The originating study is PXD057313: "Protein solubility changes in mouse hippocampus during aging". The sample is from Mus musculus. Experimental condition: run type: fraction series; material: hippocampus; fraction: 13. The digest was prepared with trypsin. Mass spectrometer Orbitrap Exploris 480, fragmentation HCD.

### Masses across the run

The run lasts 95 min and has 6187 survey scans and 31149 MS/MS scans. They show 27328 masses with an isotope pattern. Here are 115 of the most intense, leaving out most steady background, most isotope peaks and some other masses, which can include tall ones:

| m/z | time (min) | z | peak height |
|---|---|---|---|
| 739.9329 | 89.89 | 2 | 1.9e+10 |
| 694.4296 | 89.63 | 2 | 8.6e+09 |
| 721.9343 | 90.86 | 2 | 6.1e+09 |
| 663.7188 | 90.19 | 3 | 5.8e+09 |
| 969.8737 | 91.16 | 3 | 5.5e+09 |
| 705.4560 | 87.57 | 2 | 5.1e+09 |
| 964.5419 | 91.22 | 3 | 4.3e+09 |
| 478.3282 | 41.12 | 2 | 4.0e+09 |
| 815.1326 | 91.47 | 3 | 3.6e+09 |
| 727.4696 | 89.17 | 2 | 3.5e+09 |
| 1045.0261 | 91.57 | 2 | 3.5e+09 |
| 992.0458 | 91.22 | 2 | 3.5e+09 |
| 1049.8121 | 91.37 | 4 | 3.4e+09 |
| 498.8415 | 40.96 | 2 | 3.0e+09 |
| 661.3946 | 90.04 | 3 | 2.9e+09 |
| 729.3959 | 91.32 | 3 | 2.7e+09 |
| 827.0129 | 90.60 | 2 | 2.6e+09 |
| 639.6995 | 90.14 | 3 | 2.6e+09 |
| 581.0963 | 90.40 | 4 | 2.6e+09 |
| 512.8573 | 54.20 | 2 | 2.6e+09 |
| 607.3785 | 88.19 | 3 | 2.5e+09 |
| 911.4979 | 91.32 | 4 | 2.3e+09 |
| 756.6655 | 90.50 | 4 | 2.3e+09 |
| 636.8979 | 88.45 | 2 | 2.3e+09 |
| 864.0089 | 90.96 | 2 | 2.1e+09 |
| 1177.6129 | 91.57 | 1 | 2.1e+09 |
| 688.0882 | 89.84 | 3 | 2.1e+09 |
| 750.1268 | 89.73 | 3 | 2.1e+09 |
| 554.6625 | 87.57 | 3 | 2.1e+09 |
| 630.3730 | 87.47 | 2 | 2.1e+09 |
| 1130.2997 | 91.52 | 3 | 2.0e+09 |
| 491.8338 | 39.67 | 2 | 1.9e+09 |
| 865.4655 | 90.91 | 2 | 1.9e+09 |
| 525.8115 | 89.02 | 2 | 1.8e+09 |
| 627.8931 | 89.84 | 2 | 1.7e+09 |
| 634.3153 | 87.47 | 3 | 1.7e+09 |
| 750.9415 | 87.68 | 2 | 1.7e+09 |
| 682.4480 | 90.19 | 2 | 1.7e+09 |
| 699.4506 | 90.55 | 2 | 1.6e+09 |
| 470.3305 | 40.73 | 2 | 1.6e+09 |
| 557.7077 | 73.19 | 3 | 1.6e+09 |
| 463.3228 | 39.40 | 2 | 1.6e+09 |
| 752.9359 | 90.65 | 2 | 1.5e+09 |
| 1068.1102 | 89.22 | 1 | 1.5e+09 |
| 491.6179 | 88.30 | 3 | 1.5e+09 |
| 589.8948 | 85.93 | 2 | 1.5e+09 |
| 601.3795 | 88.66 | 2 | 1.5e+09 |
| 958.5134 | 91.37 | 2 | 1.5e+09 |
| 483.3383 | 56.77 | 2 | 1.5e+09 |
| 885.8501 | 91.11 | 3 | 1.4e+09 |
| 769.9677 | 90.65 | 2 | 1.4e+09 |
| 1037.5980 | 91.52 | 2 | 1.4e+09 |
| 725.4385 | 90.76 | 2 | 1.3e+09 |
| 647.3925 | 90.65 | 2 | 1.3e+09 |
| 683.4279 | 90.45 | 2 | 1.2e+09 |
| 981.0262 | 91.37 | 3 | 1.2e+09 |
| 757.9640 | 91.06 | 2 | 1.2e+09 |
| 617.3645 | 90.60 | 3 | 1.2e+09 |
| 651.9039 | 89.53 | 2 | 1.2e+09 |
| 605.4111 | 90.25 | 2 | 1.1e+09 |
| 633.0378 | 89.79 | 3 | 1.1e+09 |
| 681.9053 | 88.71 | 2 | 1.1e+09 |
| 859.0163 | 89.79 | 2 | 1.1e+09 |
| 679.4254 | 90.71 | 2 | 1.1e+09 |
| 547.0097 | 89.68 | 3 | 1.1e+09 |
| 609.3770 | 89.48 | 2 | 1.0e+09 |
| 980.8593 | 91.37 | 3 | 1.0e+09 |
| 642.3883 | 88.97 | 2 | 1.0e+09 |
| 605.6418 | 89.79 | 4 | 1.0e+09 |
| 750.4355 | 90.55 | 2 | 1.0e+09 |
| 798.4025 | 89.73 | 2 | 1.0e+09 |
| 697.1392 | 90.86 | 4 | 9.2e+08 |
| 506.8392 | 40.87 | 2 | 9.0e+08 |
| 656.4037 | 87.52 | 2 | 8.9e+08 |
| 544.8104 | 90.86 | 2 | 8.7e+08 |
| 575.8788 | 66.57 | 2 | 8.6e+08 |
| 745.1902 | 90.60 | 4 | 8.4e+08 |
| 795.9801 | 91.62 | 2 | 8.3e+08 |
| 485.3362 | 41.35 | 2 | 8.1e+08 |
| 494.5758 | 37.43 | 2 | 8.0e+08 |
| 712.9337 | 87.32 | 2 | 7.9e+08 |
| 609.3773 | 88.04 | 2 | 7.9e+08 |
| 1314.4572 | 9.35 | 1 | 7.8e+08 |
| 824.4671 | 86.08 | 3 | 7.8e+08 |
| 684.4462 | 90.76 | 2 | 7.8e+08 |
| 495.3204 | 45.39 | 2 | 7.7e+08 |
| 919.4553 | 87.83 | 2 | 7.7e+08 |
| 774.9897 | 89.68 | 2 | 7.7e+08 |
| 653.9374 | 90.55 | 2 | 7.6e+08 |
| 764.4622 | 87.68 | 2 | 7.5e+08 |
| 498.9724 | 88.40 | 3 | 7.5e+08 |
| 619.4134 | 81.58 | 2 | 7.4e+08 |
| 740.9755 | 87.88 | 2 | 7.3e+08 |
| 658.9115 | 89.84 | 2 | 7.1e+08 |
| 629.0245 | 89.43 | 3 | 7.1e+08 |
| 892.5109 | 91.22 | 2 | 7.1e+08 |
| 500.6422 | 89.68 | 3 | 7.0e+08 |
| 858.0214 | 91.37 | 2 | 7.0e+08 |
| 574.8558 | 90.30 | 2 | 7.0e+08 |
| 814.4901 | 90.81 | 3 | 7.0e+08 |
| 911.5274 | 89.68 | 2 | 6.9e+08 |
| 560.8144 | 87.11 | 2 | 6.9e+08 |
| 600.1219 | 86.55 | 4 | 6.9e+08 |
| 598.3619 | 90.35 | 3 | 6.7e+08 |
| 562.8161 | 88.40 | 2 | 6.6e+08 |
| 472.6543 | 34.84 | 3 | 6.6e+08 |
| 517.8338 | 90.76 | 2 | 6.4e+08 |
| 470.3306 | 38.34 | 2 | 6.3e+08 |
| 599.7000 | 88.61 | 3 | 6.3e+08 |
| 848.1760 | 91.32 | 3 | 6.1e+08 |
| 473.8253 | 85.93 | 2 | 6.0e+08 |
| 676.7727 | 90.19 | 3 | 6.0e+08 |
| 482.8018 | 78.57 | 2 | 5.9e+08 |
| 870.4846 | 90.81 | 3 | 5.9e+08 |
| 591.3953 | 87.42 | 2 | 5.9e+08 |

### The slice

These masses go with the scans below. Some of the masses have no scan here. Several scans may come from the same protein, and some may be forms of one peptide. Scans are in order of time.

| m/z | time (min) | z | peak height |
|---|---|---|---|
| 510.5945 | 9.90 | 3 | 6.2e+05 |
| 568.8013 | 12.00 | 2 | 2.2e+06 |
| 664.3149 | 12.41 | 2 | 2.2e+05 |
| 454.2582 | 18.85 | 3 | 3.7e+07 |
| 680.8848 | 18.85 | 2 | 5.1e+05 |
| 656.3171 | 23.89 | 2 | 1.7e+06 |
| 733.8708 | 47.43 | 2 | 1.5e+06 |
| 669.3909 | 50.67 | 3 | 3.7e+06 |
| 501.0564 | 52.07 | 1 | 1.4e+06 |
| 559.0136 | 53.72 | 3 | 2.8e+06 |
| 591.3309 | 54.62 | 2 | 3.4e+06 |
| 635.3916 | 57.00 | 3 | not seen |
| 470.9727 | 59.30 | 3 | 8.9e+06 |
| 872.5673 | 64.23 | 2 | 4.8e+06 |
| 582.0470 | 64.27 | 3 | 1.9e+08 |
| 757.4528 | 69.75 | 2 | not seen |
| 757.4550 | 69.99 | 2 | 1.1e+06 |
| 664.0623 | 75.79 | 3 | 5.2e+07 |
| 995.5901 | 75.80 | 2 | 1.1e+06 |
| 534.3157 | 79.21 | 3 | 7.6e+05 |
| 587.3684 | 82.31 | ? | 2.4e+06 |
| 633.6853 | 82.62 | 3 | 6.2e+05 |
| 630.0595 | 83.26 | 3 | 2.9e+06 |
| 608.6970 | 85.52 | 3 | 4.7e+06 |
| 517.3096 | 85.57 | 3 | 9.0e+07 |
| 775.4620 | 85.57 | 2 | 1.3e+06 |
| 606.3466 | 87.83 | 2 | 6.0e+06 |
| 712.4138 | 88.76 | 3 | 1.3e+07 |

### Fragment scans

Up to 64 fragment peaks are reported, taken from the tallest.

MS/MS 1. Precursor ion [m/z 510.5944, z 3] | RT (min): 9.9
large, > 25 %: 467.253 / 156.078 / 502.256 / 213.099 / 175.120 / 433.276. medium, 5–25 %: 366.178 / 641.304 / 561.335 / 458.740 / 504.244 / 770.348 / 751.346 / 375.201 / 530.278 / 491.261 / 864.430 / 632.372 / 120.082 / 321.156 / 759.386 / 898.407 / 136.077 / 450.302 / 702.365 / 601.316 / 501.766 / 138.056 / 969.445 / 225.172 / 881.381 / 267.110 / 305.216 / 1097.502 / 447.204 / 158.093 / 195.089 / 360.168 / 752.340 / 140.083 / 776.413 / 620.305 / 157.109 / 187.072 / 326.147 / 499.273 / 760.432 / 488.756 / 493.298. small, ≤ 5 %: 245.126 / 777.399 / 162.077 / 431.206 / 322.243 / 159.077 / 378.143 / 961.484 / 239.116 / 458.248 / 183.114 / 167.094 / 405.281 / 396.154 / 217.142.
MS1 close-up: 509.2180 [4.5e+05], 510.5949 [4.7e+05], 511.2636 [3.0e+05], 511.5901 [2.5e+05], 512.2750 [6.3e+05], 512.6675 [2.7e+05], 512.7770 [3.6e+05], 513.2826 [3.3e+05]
Annotated peaks:
175.120 y1 +R
375.201 y3 +AE
504.244 y4 +E
641.304 y5 +H
321.156 y5++
770.348 y6 +E
898.407 y7 +Q
969.445 y8 +A
1097.502 y9 +Q
433.276 b1 +(+304.21)-Q
561.335 b2 +Q
632.372 b3 +A
760.432 b4 +Q
157.109 y1-H2O
158.093 y1-NH3
752.340 y6-H2O
881.381 y7-NH3
405.281 a1
378.143 internal EHE-H2O
396.154 internal EHE
305.216 tag ion
First choice: (+304.21)-QQAQEHEAER
Estimated probability: 99%

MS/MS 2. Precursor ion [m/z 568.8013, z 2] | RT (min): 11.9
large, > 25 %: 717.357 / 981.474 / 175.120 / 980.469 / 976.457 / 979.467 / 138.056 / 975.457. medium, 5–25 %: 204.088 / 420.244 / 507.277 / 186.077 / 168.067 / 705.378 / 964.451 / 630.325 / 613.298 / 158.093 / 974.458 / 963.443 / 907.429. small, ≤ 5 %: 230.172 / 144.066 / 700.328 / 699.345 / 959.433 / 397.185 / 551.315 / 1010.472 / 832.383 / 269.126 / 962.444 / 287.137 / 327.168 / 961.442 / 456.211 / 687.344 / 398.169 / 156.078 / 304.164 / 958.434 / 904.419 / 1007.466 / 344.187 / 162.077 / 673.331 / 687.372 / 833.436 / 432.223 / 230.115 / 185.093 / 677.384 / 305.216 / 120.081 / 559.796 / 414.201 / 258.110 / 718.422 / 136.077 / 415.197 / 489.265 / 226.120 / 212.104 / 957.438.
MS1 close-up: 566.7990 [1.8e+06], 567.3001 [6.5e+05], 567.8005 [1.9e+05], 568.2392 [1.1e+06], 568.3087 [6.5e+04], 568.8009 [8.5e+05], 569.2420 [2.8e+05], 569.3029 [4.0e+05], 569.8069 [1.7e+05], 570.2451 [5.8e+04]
Annotated peaks:
175.120 y1 +R
304.164 y2 +E
432.223 y3 +Q
630.325 y5 +PT
717.357 y6 +S
420.244 b1 +(+304.21)-D
507.277 b2 +S
705.378 b4 +PT
833.436 b5 +Q
158.093 y1-NH3
287.137 y2-NH3
415.197 y3-NH3
613.298 y5-NH3
699.345 y6-H2O
700.328 y6-NH3
489.265 b2-H2O
687.372 b4-H2O
677.384 a4
559.796 p-H2O++
327.168 internal PTQ
414.201 internal SPTQ
456.211 internal PTQE
305.216 tag ion
First choice: (+304.21)-DSPTQER
Estimated probability: 95%

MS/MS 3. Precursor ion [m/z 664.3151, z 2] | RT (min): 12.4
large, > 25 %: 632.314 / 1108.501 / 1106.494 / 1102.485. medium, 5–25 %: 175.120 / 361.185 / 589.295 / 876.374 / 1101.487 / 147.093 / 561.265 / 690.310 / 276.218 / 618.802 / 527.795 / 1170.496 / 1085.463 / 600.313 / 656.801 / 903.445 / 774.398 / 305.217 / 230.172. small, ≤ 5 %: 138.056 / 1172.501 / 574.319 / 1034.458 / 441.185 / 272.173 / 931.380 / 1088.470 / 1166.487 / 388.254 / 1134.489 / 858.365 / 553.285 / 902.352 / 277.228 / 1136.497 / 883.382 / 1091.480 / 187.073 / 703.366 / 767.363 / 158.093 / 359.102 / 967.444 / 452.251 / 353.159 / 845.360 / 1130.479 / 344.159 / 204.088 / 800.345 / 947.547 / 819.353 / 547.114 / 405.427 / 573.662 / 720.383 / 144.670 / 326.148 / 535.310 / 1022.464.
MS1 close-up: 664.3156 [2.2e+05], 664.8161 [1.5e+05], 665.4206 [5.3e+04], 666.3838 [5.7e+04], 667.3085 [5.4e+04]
Annotated peaks:
175.120 y1 +R
361.185 y3 +GE
561.265 y5 +AE
690.310 y6 +E
819.353 y7 +E
876.374 y8 +G
452.251 b1 +(+304.21)-M(+15.99)
767.363 b4 +GEE
967.444 b6 +AE
158.093 y1-NH3
344.159 y3-NH3
858.365 y8-H2O
574.319 b3-CH4SO
703.366 b4-CH4SO
774.398 b5-CH4SO
903.445 b6-CH4SO
632.314 p-CH4SO++
305.217 tag ion
First choice: (+304.21)-M(+15.99)GEEAEGER
Estimated probability: 99%

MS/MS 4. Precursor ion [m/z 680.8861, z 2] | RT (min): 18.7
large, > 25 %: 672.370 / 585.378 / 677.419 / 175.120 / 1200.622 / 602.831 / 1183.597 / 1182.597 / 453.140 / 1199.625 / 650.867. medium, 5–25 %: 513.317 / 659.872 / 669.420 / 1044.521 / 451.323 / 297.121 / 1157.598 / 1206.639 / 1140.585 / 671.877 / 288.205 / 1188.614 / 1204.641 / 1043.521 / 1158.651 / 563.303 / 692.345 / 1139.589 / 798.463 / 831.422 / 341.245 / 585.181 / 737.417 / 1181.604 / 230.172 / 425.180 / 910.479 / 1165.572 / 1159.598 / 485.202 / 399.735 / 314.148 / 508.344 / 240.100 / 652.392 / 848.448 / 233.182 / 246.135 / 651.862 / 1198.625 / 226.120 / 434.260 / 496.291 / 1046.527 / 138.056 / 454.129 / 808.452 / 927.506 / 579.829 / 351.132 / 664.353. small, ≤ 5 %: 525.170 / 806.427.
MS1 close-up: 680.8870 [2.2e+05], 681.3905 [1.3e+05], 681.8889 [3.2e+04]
Annotated peaks:
175.120 y1 +R
288.205 y2 +I
513.317 y4 +PQ
669.420 y5 +R
798.463 y6 +E
399.735 y6++
927.506 y7 +E
434.260 b1 +(+304.21)-E
563.303 b2 +E
692.345 b3 +E
848.448 b4 +R
496.291 y4-NH3
652.392 y5-NH3
910.479 y7-NH3
831.422 b4-NH3
664.353 a3
671.877 p-H2O++
672.370 p-NH3++
First choice: (+304.21)-EEERPQIR
Estimated probability: 98%

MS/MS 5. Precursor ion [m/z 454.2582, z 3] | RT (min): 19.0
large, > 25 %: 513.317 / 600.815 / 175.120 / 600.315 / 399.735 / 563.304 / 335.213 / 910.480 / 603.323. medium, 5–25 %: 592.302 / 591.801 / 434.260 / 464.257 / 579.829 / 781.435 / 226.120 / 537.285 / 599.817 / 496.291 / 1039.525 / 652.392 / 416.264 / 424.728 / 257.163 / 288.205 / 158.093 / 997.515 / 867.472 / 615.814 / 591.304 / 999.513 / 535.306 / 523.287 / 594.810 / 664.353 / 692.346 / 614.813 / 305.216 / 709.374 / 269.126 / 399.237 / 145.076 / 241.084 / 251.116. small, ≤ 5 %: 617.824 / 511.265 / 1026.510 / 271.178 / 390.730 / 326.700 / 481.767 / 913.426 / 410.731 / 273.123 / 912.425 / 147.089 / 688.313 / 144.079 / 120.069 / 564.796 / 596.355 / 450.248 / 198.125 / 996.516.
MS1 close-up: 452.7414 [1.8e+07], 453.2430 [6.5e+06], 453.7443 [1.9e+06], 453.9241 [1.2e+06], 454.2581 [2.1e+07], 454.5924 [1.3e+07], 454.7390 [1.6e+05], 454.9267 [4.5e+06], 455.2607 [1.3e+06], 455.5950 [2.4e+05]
The same neutral mass as scan 4, at another charge and at about the same time. The peaks in common include that scan's b1, b2, b3, y1, y2, y4 and y6++.
Annotated peaks:
175.120 y1 +R
288.205 y2 +I
416.264 y3 +Q
513.317 y4 +P
257.163 y4++
335.213 y5++ +R
399.735 y6++ +E
464.257 y7++ +E
434.260 b1 +(+304.21)-E
563.304 b2 +E
692.346 b3 +E
424.728 b4++ +R
537.285 b6++ +PQ
158.093 y1-NH3
271.178 y2-NH3
399.237 y3-NH3
496.291 y4-NH3
652.392 y5-NH3
326.700 y5-NH3++
781.435 y6-NH3
390.730 y6-H2O++
910.480 y7-NH3
535.306 a2
664.353 a3
198.125 internal PQ-CO
226.120 internal PQ
511.265 internal ERPQ
305.216 tag ion
First choice: (+304.21)-EEERPQIR
Estimated probability: 99%

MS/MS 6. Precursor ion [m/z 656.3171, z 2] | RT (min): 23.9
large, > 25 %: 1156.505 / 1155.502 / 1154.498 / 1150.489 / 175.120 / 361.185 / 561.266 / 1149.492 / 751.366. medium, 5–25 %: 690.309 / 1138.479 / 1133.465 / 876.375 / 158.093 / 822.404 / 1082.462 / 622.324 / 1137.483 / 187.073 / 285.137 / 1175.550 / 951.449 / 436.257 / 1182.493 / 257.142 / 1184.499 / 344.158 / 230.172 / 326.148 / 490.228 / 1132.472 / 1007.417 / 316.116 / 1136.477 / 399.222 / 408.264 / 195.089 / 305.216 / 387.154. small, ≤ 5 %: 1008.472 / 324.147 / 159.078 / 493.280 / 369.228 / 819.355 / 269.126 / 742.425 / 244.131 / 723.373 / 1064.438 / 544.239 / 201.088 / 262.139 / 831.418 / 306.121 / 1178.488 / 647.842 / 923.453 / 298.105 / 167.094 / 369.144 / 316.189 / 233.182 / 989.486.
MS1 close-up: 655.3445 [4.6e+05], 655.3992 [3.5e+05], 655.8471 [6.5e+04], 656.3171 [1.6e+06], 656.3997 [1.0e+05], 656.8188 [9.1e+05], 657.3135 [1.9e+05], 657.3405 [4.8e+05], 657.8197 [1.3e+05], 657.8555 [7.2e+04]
Relative to scan 3, this peptide measures about 16.00 Da lighter. Recurring here: scan 3's y1, y3, y5, y6, y7 and y8. Moved by the same mass: scan 3's b1 to 436.257, b4 to 751.366, b6 to 951.449.
Annotated peaks:
175.120 y1 +R
361.185 y3 +GE
490.228 y4 +E
561.266 y5 +A
690.309 y6 +E
819.355 y7 +E
876.375 y8 +G
436.257 b1 +(+304.21)-M
493.280 b2 +G
622.324 b3 +E
751.366 b4 +E
822.404 b5 +A
951.449 b6 +E
1008.472 b7 +G
158.093 y1-NH3
344.158 y3-NH3
544.239 y5-NH3
408.264 a1
723.373 a4
923.453 a6
298.105 internal GEE-H2O
316.116 internal GEE
387.154 internal GEEA
305.216 tag ion
First choice: (+304.21)-MGEEAEGER
Estimated probability: 99%

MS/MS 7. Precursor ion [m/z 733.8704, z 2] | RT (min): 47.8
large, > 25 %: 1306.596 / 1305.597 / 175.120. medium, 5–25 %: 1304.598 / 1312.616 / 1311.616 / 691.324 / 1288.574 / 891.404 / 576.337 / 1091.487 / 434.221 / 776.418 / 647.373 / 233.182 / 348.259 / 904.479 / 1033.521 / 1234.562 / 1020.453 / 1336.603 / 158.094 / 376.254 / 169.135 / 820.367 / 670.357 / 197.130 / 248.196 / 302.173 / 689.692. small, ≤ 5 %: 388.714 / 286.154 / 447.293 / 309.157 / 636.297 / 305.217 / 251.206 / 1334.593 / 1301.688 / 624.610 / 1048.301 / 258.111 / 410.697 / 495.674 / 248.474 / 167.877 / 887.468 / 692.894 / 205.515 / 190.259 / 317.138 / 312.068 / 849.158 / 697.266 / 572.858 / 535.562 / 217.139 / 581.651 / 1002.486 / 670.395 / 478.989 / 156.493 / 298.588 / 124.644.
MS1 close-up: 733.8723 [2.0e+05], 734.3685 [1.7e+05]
Annotated peaks:
175.120 y1 +R
434.221 y3 +MQ
691.324 y5 +QE
820.367 y6 +E
891.404 y7 +A
1020.453 y8 +E
1091.487 y9 +A
376.254 b1 +(+304.21)-A
447.293 b2 +A
576.337 b3 +E
647.373 b4 +A
776.418 b5 +E
904.479 b6 +Q
1033.521 b7 +E
158.094 y1-NH3
286.154 y2-NH3
348.259 a1
305.217 tag ion
First choice: (+304.21)-AAEAEQEMQR
Estimated probability: 99%

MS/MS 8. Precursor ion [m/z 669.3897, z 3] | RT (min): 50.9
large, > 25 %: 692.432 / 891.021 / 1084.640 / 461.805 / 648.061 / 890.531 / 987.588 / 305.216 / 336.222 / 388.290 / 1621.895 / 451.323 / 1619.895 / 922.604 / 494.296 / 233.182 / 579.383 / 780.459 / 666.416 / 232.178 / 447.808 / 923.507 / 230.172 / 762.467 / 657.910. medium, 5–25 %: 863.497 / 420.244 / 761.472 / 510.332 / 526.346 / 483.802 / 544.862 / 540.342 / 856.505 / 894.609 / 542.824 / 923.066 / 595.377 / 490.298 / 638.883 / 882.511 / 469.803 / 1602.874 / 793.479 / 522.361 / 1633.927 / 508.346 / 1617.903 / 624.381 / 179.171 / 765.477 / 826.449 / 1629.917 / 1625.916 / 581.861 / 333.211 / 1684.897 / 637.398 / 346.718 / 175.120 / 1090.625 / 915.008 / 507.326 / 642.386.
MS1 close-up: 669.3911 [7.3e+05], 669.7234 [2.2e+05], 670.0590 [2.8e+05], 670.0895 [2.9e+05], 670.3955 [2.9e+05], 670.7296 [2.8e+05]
Annotated peaks:
451.323 y1 +K(+304.21)
522.361 y2 +A
579.383 y3 +G
666.416 y4 +S
780.459 y5 +N
420.244 b1 +(+304.21)-D
483.802 b3++ +K(+304.21)N
540.342 b4++ +L
863.497 y6-CH4SO
1090.625 y8-CH4SO
648.061 p-CH4SO+++
305.216 tag ion
First choice: (+304.21)-DK(+304.21)NLM(+15.99)NSGAK(+304.21)
Estimated probability: 90%

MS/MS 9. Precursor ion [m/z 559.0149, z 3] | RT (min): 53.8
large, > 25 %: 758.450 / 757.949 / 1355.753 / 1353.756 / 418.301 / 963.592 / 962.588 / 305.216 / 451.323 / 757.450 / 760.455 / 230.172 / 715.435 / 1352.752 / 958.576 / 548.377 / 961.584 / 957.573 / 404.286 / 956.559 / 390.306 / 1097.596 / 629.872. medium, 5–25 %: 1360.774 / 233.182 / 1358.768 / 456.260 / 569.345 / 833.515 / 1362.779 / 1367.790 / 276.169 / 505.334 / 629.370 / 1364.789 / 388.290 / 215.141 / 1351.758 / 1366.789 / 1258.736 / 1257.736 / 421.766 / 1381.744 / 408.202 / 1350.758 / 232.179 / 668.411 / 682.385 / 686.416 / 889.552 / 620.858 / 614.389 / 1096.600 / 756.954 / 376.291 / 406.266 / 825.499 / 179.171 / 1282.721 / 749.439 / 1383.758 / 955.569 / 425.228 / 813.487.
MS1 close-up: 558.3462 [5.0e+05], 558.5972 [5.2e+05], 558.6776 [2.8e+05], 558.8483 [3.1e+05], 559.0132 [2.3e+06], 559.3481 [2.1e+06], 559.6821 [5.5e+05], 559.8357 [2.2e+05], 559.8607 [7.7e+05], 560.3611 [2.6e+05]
Annotated peaks:
451.323 y1 +K(+304.21)
548.377 y2 +P
833.515 y5 +PTS
1257.736 y9
629.370 y9++
418.301 b1 +(+304.21)-L
686.416 b4 +PGN
421.766 b5++ +R
620.858 y9-NH3++
668.411 b4-H2O
825.499 b5-NH3
390.306 a1
305.216 tag ion
629.872 y9++ isotope
1258.736 y9 isotope
First choice: (+304.21)-LPGNRPTSPK(+304.21)
Estimated probability: 70%
Next best: other (prob. 30%)

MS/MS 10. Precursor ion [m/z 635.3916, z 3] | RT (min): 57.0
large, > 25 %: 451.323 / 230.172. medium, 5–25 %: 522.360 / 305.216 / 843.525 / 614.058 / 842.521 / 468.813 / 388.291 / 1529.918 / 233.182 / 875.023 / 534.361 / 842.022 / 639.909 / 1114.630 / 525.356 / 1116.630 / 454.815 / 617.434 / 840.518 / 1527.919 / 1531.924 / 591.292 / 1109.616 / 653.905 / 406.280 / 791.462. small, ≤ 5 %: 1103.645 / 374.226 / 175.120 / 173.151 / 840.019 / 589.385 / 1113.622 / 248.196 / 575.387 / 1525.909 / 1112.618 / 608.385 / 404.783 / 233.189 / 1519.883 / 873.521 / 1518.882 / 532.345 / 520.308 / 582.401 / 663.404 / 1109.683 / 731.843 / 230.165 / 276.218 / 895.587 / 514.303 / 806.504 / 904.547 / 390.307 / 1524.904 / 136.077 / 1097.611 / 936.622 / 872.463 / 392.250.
Annotated peaks:
451.323 y1 +K(+304.21)
404.783 b2++ +(+304.21)-K(+304.21)A
936.622 b3 +Q
468.813 b3++
525.356 b4++ +I
589.385 b5++ +Q
653.905 b6++ +E
534.361 y2-CH4SO
663.404 y3-CH4SO
791.462 y4-CH4SO
904.547 y5-CH4SO
1103.645 y7-CH4SO
614.058 p-CH4SO+++
305.216 tag ion
First choice: (+304.21)-K(+304.21)AQIQEM(+15.99)K(+304.21)
Estimated probability: 98%

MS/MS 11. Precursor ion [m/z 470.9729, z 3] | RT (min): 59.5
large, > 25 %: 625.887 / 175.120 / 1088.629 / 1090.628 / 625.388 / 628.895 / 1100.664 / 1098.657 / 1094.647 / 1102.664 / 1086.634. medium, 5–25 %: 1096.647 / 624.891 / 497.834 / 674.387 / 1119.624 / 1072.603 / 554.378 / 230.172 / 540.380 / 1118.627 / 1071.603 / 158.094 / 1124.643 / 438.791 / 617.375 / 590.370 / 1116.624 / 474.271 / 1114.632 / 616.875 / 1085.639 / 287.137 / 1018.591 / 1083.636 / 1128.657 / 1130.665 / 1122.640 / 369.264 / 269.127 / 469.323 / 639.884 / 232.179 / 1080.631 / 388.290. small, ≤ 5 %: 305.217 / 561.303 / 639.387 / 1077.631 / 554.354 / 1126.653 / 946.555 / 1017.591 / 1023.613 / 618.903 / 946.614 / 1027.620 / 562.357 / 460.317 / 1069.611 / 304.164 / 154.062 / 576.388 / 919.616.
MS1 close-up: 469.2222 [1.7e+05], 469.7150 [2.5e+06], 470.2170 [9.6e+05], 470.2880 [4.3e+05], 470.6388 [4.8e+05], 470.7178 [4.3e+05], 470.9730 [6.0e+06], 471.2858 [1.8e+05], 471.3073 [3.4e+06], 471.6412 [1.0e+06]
Annotated peaks:
175.120 y1 +R
304.164 y2 +E
474.271 y4 +GL
561.303 y5 +S
674.387 y6 +L
369.264 b1++ +(+304.21)-K(+304.21)
469.323 b3++ +LS
497.834 b4++ +G
554.378 b5++ +L
618.903 b6++ +E
158.094 y1-NH3
287.137 y2-NH3
460.317 b3-H2O++
305.217 tag ion
First choice: (+304.21)-K(+304.21)LSGLER
Estimated probability: 80%
Next best: (+304.21)-K(+304.21)LSGIER (prob. 5%); (+304.21)-K(+304.21)ISGLER (prob. 5%)
Leucine and isoleucine cannot be told apart here.

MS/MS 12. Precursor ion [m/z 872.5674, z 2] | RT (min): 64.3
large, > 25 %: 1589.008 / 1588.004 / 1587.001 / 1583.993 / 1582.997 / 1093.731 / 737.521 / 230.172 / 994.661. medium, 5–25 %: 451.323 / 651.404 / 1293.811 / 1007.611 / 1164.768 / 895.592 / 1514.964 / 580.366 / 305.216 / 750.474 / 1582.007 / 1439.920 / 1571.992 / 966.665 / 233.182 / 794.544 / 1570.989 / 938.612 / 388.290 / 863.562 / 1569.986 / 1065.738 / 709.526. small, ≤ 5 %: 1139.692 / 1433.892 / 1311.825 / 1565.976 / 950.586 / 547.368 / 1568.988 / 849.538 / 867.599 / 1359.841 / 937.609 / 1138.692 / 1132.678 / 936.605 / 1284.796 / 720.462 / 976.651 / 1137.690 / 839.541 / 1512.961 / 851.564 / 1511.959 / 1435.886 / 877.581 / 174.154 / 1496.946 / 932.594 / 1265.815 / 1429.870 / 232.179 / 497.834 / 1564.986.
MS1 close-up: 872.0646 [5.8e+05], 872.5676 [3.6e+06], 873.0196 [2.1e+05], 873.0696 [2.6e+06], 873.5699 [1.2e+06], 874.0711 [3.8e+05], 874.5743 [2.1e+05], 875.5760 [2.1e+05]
Annotated peaks:
451.323 y1 +K(+304.21)
580.366 y2 +E
651.404 y3 +A
750.474 y4 +V
849.538 y5 +V
950.586 y6 +T
1007.611 y7 +G
737.521 b1 +(+304.21)-K(+304.21)
794.544 b2 +G
895.592 b3 +T
994.661 b4 +V
497.834 b4++
1093.731 b5 +V
547.368 b5++
1164.768 b6 +A
1293.811 b7 +E
877.581 b3-H2O
976.651 b4-H2O
709.526 a1
867.599 a3
966.665 a4
1065.738 a5
1265.815 a7
863.562 p-H2O++
305.216 tag ion
First choice: (+304.21)-K(+304.21)GTVVAEK(+304.21)
Estimated probability: 99%

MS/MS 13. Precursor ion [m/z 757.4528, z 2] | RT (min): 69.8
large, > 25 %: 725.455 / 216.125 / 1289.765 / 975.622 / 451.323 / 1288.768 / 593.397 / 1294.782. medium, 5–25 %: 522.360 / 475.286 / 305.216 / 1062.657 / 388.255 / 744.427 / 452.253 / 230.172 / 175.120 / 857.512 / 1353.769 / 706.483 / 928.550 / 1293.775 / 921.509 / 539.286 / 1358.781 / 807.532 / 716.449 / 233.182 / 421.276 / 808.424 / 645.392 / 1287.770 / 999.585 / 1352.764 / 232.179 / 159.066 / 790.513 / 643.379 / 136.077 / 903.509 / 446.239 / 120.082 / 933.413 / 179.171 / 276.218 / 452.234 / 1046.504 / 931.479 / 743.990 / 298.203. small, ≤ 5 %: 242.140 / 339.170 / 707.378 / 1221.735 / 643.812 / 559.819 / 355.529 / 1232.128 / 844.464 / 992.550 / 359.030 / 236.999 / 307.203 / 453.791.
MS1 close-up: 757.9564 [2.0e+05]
Annotated peaks:
451.323 y1 +K(+304.21)
522.360 y2 +A
593.397 y3 +A
706.483 y4 +I
807.532 y5 +T
975.622 y7 +PA
1062.657 y8 +S
452.253 b1 +(+304.21)-M(+15.99)
539.286 b2 +S
707.378 b4 +PA
808.424 b5 +T
921.509 b6 +I
992.550 b7 +A
790.513 y5-NH3
475.286 b2-CH4SO
643.379 b4-CH4SO
744.427 b5-CH4SO
857.512 b6-CH4SO
928.550 b7-CH4SO
999.585 b8-CH4SO
725.455 p-CH4SO++
305.216 tag ion
First choice: (+304.21)-M(+15.99)SPATIAAK(+304.21)
Estimated probability: 99%

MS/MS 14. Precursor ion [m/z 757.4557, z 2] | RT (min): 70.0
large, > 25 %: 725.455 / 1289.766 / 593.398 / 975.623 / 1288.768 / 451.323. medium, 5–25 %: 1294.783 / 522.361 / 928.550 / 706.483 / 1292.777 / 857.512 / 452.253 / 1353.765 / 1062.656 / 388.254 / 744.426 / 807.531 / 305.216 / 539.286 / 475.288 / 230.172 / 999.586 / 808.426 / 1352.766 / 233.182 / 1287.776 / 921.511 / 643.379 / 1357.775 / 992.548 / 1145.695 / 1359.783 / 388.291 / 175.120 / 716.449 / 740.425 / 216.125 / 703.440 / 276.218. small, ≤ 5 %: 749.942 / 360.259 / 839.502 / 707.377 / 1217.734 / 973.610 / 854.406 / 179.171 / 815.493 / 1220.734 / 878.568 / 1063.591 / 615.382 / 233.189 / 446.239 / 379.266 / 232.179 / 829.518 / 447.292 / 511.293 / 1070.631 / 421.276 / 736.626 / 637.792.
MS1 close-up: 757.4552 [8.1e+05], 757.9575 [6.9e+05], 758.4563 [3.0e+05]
The same precursor as scan 13 and at about the same time. Recurring here: that scan's b7, y1, y2, y3, y4, y5, y7 and y8.
Annotated peaks:
451.323 y1 +K(+304.21)
522.361 y2 +A
593.398 y3 +A
706.483 y4 +I
807.531 y5 +T
878.568 y6 +A
975.623 y7 +P
1062.656 y8 +S
452.253 b1 +(+304.21)-M(+15.99)
539.286 b2 +S
707.377 b4 +PA
808.426 b5 +T
921.511 b6 +I
992.548 b7 +A
1063.591 b8 +A
475.288 b2-CH4SO
643.379 b4-CH4SO
744.426 b5-CH4SO
857.512 b6-CH4SO
928.550 b7-CH4SO
999.586 b8-CH4SO
511.293 a2
725.455 p-CH4SO++
305.216 tag ion
First choice: (+304.21)-M(+15.99)SPATIAAK(+304.21)
Estimated probability: 99%

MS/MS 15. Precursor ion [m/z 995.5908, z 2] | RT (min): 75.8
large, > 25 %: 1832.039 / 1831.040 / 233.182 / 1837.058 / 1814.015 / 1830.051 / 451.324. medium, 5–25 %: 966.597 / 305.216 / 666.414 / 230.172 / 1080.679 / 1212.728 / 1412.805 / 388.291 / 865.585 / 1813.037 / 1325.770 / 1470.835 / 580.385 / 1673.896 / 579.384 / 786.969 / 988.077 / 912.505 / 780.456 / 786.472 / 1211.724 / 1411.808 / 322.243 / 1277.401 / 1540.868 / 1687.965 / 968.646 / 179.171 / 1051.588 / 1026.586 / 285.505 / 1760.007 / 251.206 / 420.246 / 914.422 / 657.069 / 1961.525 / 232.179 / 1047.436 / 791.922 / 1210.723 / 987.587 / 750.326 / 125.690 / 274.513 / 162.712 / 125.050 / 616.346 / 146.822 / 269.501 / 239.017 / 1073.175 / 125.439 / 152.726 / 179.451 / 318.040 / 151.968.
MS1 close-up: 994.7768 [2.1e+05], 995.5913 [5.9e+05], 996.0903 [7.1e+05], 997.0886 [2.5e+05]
Against scan 8, the neutral mass is about 15.98 Da lighter. The peaks in common include scan 8's b1, y1, y3, y4 and y5.
Annotated peaks:
451.324 y1 +K(+304.21)
579.384 y3 +GA
666.414 y4 +S
780.456 y5 +N
420.246 b1 +(+304.21)-D
966.597 b3 +K(+304.21)N
1210.723 b5 +LM
1411.808 b7 +NS
305.216 tag ion
1211.724 b5 isotope
1412.805 b7 isotope
First choice: (+304.21)-DK(+304.21)NLMNSGAK(+304.21)
Estimated probability: 90%

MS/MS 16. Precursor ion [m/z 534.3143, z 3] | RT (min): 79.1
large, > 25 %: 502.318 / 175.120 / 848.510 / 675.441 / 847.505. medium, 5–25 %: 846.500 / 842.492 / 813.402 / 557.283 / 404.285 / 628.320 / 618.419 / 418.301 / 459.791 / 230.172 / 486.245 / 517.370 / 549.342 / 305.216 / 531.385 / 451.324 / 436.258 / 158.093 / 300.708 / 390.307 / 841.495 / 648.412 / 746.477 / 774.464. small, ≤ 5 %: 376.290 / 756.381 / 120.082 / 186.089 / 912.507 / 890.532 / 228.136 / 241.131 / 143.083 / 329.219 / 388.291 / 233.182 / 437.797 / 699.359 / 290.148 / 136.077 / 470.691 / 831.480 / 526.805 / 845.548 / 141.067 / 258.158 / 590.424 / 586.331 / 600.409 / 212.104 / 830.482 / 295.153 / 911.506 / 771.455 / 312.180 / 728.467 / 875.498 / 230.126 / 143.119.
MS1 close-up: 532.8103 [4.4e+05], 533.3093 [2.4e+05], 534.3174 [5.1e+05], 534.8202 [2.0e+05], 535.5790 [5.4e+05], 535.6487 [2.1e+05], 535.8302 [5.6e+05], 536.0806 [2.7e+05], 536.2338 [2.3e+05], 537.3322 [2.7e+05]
Annotated peaks:
175.120 y1 +R
312.180 y2 +H
486.245 y4 +SS
557.283 y5 +A
628.320 y6 +A
699.359 y7 +A
756.381 y8 +G
813.402 y9 +G
404.285 b1 +(+304.21)-V
517.370 b2 +L
618.419 b3 +T
675.441 b4 +G
845.548 b6 +LG
158.093 y1-NH3
295.153 y2-NH3
600.409 b3-H2O
376.290 a1
590.424 a3
186.089 internal GGA
228.136 internal GLG
305.216 tag ion
First choice: (+304.21)-VLTGLGGAAASSHR
Estimated probability: 99%

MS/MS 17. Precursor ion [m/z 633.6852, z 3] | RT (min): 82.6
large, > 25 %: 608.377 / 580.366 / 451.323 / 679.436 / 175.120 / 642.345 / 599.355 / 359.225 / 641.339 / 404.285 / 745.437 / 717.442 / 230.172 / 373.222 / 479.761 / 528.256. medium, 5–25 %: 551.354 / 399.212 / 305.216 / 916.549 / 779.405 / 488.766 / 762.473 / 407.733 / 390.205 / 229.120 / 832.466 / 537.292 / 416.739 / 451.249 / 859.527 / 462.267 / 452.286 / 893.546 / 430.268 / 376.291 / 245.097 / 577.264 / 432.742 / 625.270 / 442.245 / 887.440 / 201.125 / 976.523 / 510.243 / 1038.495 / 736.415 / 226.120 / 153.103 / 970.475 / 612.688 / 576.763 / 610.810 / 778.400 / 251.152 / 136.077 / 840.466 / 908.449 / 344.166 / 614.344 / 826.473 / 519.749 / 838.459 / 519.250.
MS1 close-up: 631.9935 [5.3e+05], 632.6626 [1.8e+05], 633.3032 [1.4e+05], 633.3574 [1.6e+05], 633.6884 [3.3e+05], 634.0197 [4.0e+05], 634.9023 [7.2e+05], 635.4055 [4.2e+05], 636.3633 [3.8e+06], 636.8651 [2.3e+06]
Annotated peaks:
451.323 y1 +K(+304.21)
580.366 y2 +E
679.436 y3 +V
826.473 y4 +M(+15.99)
462.267 y5++ +P
404.285 b1 +(+304.21)-V
551.354 b2 +F
608.377 b3 +G
745.437 b4 +H
373.222 b4++
832.466 b5 +S
416.739 b5++
976.523 b7 +SG
488.766 b7++
537.292 b8++ +P
610.810 b9++ +M(+15.99)
762.473 y4-CH4SO
859.527 y5-CH4SO
430.268 y5-CH4SO++
916.549 y6-CH4SO
407.733 b5-H2O++
451.249 b6-H2O++
479.761 b7-H2O++
376.291 a1
717.442 a4
201.125 internal VE-CO
229.120 internal VE
245.097 internal PM(+15.99)
344.166 internal PM(+15.99)V
305.216 tag ion
First choice: (+304.21)-VFGHSSGPM(+15.99)VEK(+304.21)
Estimated probability: 99%

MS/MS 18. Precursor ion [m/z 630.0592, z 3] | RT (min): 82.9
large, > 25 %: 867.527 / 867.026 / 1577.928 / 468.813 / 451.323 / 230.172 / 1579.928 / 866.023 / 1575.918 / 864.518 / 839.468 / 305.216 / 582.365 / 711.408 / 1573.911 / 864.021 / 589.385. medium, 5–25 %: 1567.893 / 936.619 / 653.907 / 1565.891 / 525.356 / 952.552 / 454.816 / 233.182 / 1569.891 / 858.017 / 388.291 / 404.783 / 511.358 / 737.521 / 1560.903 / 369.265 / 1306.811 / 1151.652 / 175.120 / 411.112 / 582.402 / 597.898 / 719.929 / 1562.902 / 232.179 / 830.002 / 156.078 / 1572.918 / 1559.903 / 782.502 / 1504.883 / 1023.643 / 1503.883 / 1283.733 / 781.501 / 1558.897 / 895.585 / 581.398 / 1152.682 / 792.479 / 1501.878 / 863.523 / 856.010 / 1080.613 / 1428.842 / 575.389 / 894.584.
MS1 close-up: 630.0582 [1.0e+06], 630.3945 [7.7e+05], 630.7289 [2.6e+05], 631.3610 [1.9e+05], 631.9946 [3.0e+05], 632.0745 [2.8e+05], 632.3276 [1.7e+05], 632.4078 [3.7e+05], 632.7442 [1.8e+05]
Relative to scan 10, this peptide measures about 16.00 Da lighter. Shared peaks include scan 10's b2++, b3, b3++, b4++, b5++, b6++ and y1.
Annotated peaks:
451.323 y1 +K(+304.21)
582.365 y2 +M
711.408 y3 +E
839.468 y4 +Q
952.552 y5 +I
1080.613 y6 +Q
1151.652 y7 +A
737.521 b1 +(+304.21)-K(+304.21)
369.265 b1++
404.783 b2++ +A
936.619 b3 +Q
468.813 b3++
525.356 b4++ +I
589.385 b5++ +Q
1306.811 b6 +E
653.907 b6++
305.216 tag ion
First choice: (+304.21)-K(+304.21)AQIQEMK(+304.21)
Estimated probability: 99%

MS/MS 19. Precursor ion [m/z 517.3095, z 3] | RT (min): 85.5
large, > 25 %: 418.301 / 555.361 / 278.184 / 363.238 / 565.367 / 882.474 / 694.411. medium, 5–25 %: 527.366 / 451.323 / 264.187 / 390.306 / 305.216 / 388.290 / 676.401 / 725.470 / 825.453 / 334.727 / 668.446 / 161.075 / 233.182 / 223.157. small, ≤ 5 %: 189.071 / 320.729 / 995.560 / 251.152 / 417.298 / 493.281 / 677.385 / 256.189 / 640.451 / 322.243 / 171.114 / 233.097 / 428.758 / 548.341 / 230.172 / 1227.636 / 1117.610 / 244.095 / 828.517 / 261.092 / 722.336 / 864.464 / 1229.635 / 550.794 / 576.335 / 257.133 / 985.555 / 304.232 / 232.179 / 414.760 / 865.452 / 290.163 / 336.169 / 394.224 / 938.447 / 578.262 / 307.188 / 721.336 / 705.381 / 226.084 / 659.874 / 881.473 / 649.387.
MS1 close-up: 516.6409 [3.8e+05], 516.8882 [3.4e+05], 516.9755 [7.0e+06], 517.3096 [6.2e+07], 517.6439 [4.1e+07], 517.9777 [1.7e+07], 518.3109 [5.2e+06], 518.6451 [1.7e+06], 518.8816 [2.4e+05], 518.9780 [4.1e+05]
Annotated peaks:
451.323 y1 +K(+304.21)
565.367 y2 +N
694.411 y3 +E
825.453 y4 +M
882.474 y5 +G
995.560 y6 +I
418.301 b1 +(+304.21)-L
555.361 b2 +H
278.184 b2++
668.446 b3 +I
334.727 b3++
725.470 b4 +G
363.238 b4++
428.758 b5++ +M
985.555 b6 +E
493.281 b6++
548.341 y2-NH3
676.401 y3-H2O
677.385 y3-NH3
864.464 y5-H2O
865.452 y5-NH3
390.306 a1
527.366 a2
640.451 a3
161.075 internal GM-CO
171.114 internal IG
189.071 internal GM
223.157 internal HI-CO
226.084 internal EN-H2O
233.097 internal ME-CO
244.095 internal EN
251.152 internal HI
261.092 internal ME
305.216 tag ion
First choice: (+304.21)-LHIGMENK(+304.21)
Estimated probability: 99%

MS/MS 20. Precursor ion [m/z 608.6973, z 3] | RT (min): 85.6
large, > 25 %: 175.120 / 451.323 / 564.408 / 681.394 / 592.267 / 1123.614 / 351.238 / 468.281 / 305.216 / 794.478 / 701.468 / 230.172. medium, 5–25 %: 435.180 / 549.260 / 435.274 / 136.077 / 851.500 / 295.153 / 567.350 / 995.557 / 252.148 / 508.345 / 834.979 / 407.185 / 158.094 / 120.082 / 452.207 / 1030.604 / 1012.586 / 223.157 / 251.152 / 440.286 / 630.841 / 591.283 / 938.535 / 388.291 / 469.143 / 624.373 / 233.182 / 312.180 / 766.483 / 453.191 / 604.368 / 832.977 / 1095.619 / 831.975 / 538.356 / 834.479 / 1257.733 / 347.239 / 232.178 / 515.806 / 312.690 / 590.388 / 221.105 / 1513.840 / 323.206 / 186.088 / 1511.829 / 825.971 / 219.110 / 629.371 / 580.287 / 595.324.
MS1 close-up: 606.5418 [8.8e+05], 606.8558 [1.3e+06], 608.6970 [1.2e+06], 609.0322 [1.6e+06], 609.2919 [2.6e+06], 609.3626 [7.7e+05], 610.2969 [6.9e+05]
Annotated peaks:
451.323 y1 +K(+304.21)
564.408 y2 +L
701.468 y3 +H
351.238 y3++
1030.604 y7
515.806 y7++
1257.733 y10 +GGI
629.371 y10++
468.281 b1 +(+304.21)-Y
567.350 b2 +V
624.373 b3 +G
681.394 b4 +G
794.478 b5 +I
851.500 b6 +G
938.535 b7 +S
995.557 b8 +G
1123.614 b9 +Q
630.841 b10++ +H
1012.586 y7-H2O
440.286 a1
766.483 a5
1095.619 a9
158.094 internal GQ-CO
186.088 internal GQ
223.157 internal HL-CO
251.152 internal HL
136.077 immonium Y
305.216 tag ion
First choice: (+304.21)-YVGGIGSGQHLK(+304.21)
Estimated probability: 99%

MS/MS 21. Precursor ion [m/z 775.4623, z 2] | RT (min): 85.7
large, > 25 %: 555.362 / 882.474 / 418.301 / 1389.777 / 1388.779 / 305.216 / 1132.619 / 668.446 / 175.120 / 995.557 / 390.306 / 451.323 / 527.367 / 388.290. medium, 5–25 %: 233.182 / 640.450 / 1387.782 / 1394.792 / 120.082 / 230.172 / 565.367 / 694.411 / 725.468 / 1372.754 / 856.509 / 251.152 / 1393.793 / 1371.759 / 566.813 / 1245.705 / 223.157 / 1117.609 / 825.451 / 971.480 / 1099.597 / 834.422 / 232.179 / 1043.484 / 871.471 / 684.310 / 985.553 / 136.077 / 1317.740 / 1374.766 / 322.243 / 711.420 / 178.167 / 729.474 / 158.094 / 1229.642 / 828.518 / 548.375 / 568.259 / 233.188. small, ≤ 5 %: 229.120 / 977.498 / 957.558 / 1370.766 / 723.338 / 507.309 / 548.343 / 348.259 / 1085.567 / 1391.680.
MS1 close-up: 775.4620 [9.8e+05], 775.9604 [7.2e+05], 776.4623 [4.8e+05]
Same neutral mass as scan 19, in a different charge state and at about the same time. Shared peaks include scan 19's b4, b6, y1, y2, y3, y4, y5 and y6.
Annotated peaks:
451.323 y1 +K(+304.21)
565.367 y2 +N
694.411 y3 +E
825.451 y4 +M
882.474 y5 +G
995.557 y6 +I
1132.619 y7 +H
566.813 y7++
418.301 b1 +(+304.21)-L
555.362 b2 +H
668.446 b3 +I
725.468 b4 +G
856.509 b5 +M
985.553 b6 +E
1099.597 b7 +N
548.343 y2-NH3
390.306 a1
527.367 a2
640.450 a3
828.518 a5
957.558 a6
223.157 internal HI-CO
251.152 internal HI
305.216 tag ion
First choice: (+304.21)-LHIGMENK(+304.21)
Estimated probability: 99%

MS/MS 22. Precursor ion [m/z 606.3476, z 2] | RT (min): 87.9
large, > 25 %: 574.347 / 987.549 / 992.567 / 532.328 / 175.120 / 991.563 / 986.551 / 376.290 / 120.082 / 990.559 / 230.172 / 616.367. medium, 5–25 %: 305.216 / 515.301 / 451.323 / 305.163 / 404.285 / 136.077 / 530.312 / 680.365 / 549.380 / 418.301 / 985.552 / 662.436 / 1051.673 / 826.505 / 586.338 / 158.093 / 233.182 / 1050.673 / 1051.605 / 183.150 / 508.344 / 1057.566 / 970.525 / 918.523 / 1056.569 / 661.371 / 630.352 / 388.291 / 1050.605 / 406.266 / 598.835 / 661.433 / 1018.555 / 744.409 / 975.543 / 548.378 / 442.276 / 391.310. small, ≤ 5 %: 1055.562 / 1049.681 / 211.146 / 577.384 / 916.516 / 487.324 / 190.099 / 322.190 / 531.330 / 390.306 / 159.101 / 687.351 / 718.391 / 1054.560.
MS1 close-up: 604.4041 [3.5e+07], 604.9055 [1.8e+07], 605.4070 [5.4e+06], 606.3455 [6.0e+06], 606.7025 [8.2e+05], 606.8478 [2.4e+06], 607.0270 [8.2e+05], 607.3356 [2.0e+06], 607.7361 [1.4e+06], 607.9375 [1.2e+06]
Annotated peaks:
175.120 y1 +R
322.190 y2 +F
532.328 y4 +PL
661.371 y5 +E
404.285 b1 +(+304.21)-V
680.365 b3 +M(+15.99)E
158.093 y1-NH3
305.163 y2-NH3
515.301 y4-NH3
744.409 y6-CH4SO
487.324 b2-CH4SO
616.367 b3-CH4SO
826.505 b5-CH4SO
376.290 a1
574.347 p-CH4SO++
120.082 immonium F
305.216 tag ion
First choice: (+304.21)-VM(+15.99)EPLFR
Estimated probability: 98%

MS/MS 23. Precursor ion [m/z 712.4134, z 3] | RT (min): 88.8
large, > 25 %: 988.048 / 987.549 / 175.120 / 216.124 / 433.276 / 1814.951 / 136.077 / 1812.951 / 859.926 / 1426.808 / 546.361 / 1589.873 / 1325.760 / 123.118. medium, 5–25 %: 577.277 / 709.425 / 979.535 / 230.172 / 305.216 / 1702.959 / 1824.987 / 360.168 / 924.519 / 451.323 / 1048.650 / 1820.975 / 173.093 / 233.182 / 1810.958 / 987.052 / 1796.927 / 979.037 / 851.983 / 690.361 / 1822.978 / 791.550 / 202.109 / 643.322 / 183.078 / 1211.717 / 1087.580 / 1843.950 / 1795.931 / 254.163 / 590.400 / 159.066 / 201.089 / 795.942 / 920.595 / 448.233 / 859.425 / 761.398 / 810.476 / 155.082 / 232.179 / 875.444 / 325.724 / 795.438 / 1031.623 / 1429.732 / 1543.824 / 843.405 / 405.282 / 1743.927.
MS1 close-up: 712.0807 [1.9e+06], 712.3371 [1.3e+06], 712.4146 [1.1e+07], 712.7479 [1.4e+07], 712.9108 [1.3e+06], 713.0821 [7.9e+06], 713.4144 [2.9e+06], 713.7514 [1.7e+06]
Annotated peaks:
175.120 y1 +R
791.550 y4 +ALK(+304.21)
920.595 y5 +E
1048.650 y6 +Q
1211.717 y7 +Y
1325.760 y8 +N
1426.808 y9 +T
1589.873 y10 +Y
795.438 y10++
1702.959 y11 +L
851.983 y11++
433.276 b1 +(+304.21)-Q
546.361 b2 +L
709.425 b3 +Y
810.476 b4 +T
924.519 b5 +N
1087.580 b6 +Y
590.400 y2-NH3
1031.623 y6-NH3
405.282 a1
136.077 immonium Y
305.216 tag ion
795.942 y10++ isotope
First choice: (+304.21)-QLYTNYQEALK(+304.21)R
Estimated probability: 99%

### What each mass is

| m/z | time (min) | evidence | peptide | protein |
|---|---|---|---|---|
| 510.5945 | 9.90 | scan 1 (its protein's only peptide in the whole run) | (+304.21)-QQAQEHEAER | Rabep2 (rests on one peptide) |
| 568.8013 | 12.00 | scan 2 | (+304.21)-DSPTQER | Ppp2r5d |
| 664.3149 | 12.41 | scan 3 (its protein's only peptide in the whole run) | (+304.21)-M(+15.99)GEEAEGER | Ifit3 (rests on one peptide) |
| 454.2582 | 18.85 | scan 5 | (+304.21)-EEERPQIR | Myo5a |
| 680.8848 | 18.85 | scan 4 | (+304.21)-EEERPQIR | Myo5a |
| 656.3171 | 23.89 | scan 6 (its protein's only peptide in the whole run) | (+304.21)-MGEEAEGER | Ifit3 (rests on one peptide) |
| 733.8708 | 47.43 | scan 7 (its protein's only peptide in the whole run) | (+304.21)-AAEAEQEMQR | Nf2 (rests on one peptide) |
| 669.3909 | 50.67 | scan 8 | (+304.21)-DK(+304.21)NLM(+15.99)NSGAK(+304.21) | Myo5a |
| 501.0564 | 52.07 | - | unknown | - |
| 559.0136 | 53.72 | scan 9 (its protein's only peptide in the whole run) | (+304.21)-LPGNRPTSPK(+304.21) (uncertain) | Pde4b, if the peptide is right (rests on one peptide) |
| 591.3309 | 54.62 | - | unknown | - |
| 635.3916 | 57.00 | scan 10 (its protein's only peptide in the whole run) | (+304.21)-K(+304.21)AQIQEM(+15.99)K(+304.21) | Ccdc25 (rests on one peptide) |
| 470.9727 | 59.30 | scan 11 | (+304.21)-K(+304.21)LSGLER (I or L uncertain) | Sptb (or a close relative) |
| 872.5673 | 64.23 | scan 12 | (+304.21)-K(+304.21)GTVVAEK(+304.21) | Coro1a |
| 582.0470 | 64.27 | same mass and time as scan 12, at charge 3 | (+304.21)-K(+304.21)GTVVAEK(+304.21) | Coro1a |
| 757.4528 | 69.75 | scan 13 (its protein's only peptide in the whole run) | (+304.21)-M(+15.99)SPATIAAK(+304.21) | Mtss2 (rests on one peptide) |
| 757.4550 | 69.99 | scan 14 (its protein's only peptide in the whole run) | (+304.21)-M(+15.99)SPATIAAK(+304.21) | Mtss2 (rests on one peptide) |
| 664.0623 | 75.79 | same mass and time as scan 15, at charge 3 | (+304.21)-DK(+304.21)NLMNSGAK(+304.21) | Myo5a |
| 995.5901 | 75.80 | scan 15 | (+304.21)-DK(+304.21)NLMNSGAK(+304.21) | Myo5a |
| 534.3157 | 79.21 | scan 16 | (+304.21)-VLTGLGGAAASSHR | Heatr5b |
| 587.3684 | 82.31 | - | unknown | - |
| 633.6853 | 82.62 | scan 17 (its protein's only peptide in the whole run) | (+304.21)-VFGHSSGPM(+15.99)VEK(+304.21) | Fundc1 (rests on one peptide) |
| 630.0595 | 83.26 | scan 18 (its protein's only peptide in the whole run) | (+304.21)-K(+304.21)AQIQEMK(+304.21) | Ccdc25 (rests on one peptide) |
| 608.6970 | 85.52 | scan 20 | (+304.21)-YVGGIGSGQHLK(+304.21) | Heatr5b |
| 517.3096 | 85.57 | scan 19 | (+304.21)-LHIGMENK(+304.21) | Myo5a |
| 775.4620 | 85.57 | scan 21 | (+304.21)-LHIGMENK(+304.21) | Myo5a |
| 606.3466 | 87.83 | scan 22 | (+304.21)-VM(+15.99)EPLFR | Ppp2r5d |
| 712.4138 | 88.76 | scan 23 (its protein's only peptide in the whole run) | (+304.21)-QLYTNYQEALK(+304.21)R | Raph1 (rests on one peptide) |

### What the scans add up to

- Scans 2 and 22: 2 peptides of Serine/threonine-protein phosphatase 2A 56 kDa regulatory subunit (Ppp2r5d, Q7TNL5). These scans cover residues 101-107 and 392-398 of its 595 residues.
- Scans 4, 5, 8, 15, 19 and 21: 3 peptides of Unconventional myosin-Va (Myo5a, Q99104). These scans cover residues 921-928, 1190-1197 and 1730-1739 of its 1853 residues.
- Scans 16 and 20: 2 peptides of HEAT repeat-containing protein 5B (Heatr5b, Q8C547). These scans cover residues 163-176 and 922-933 of its 2070 residues.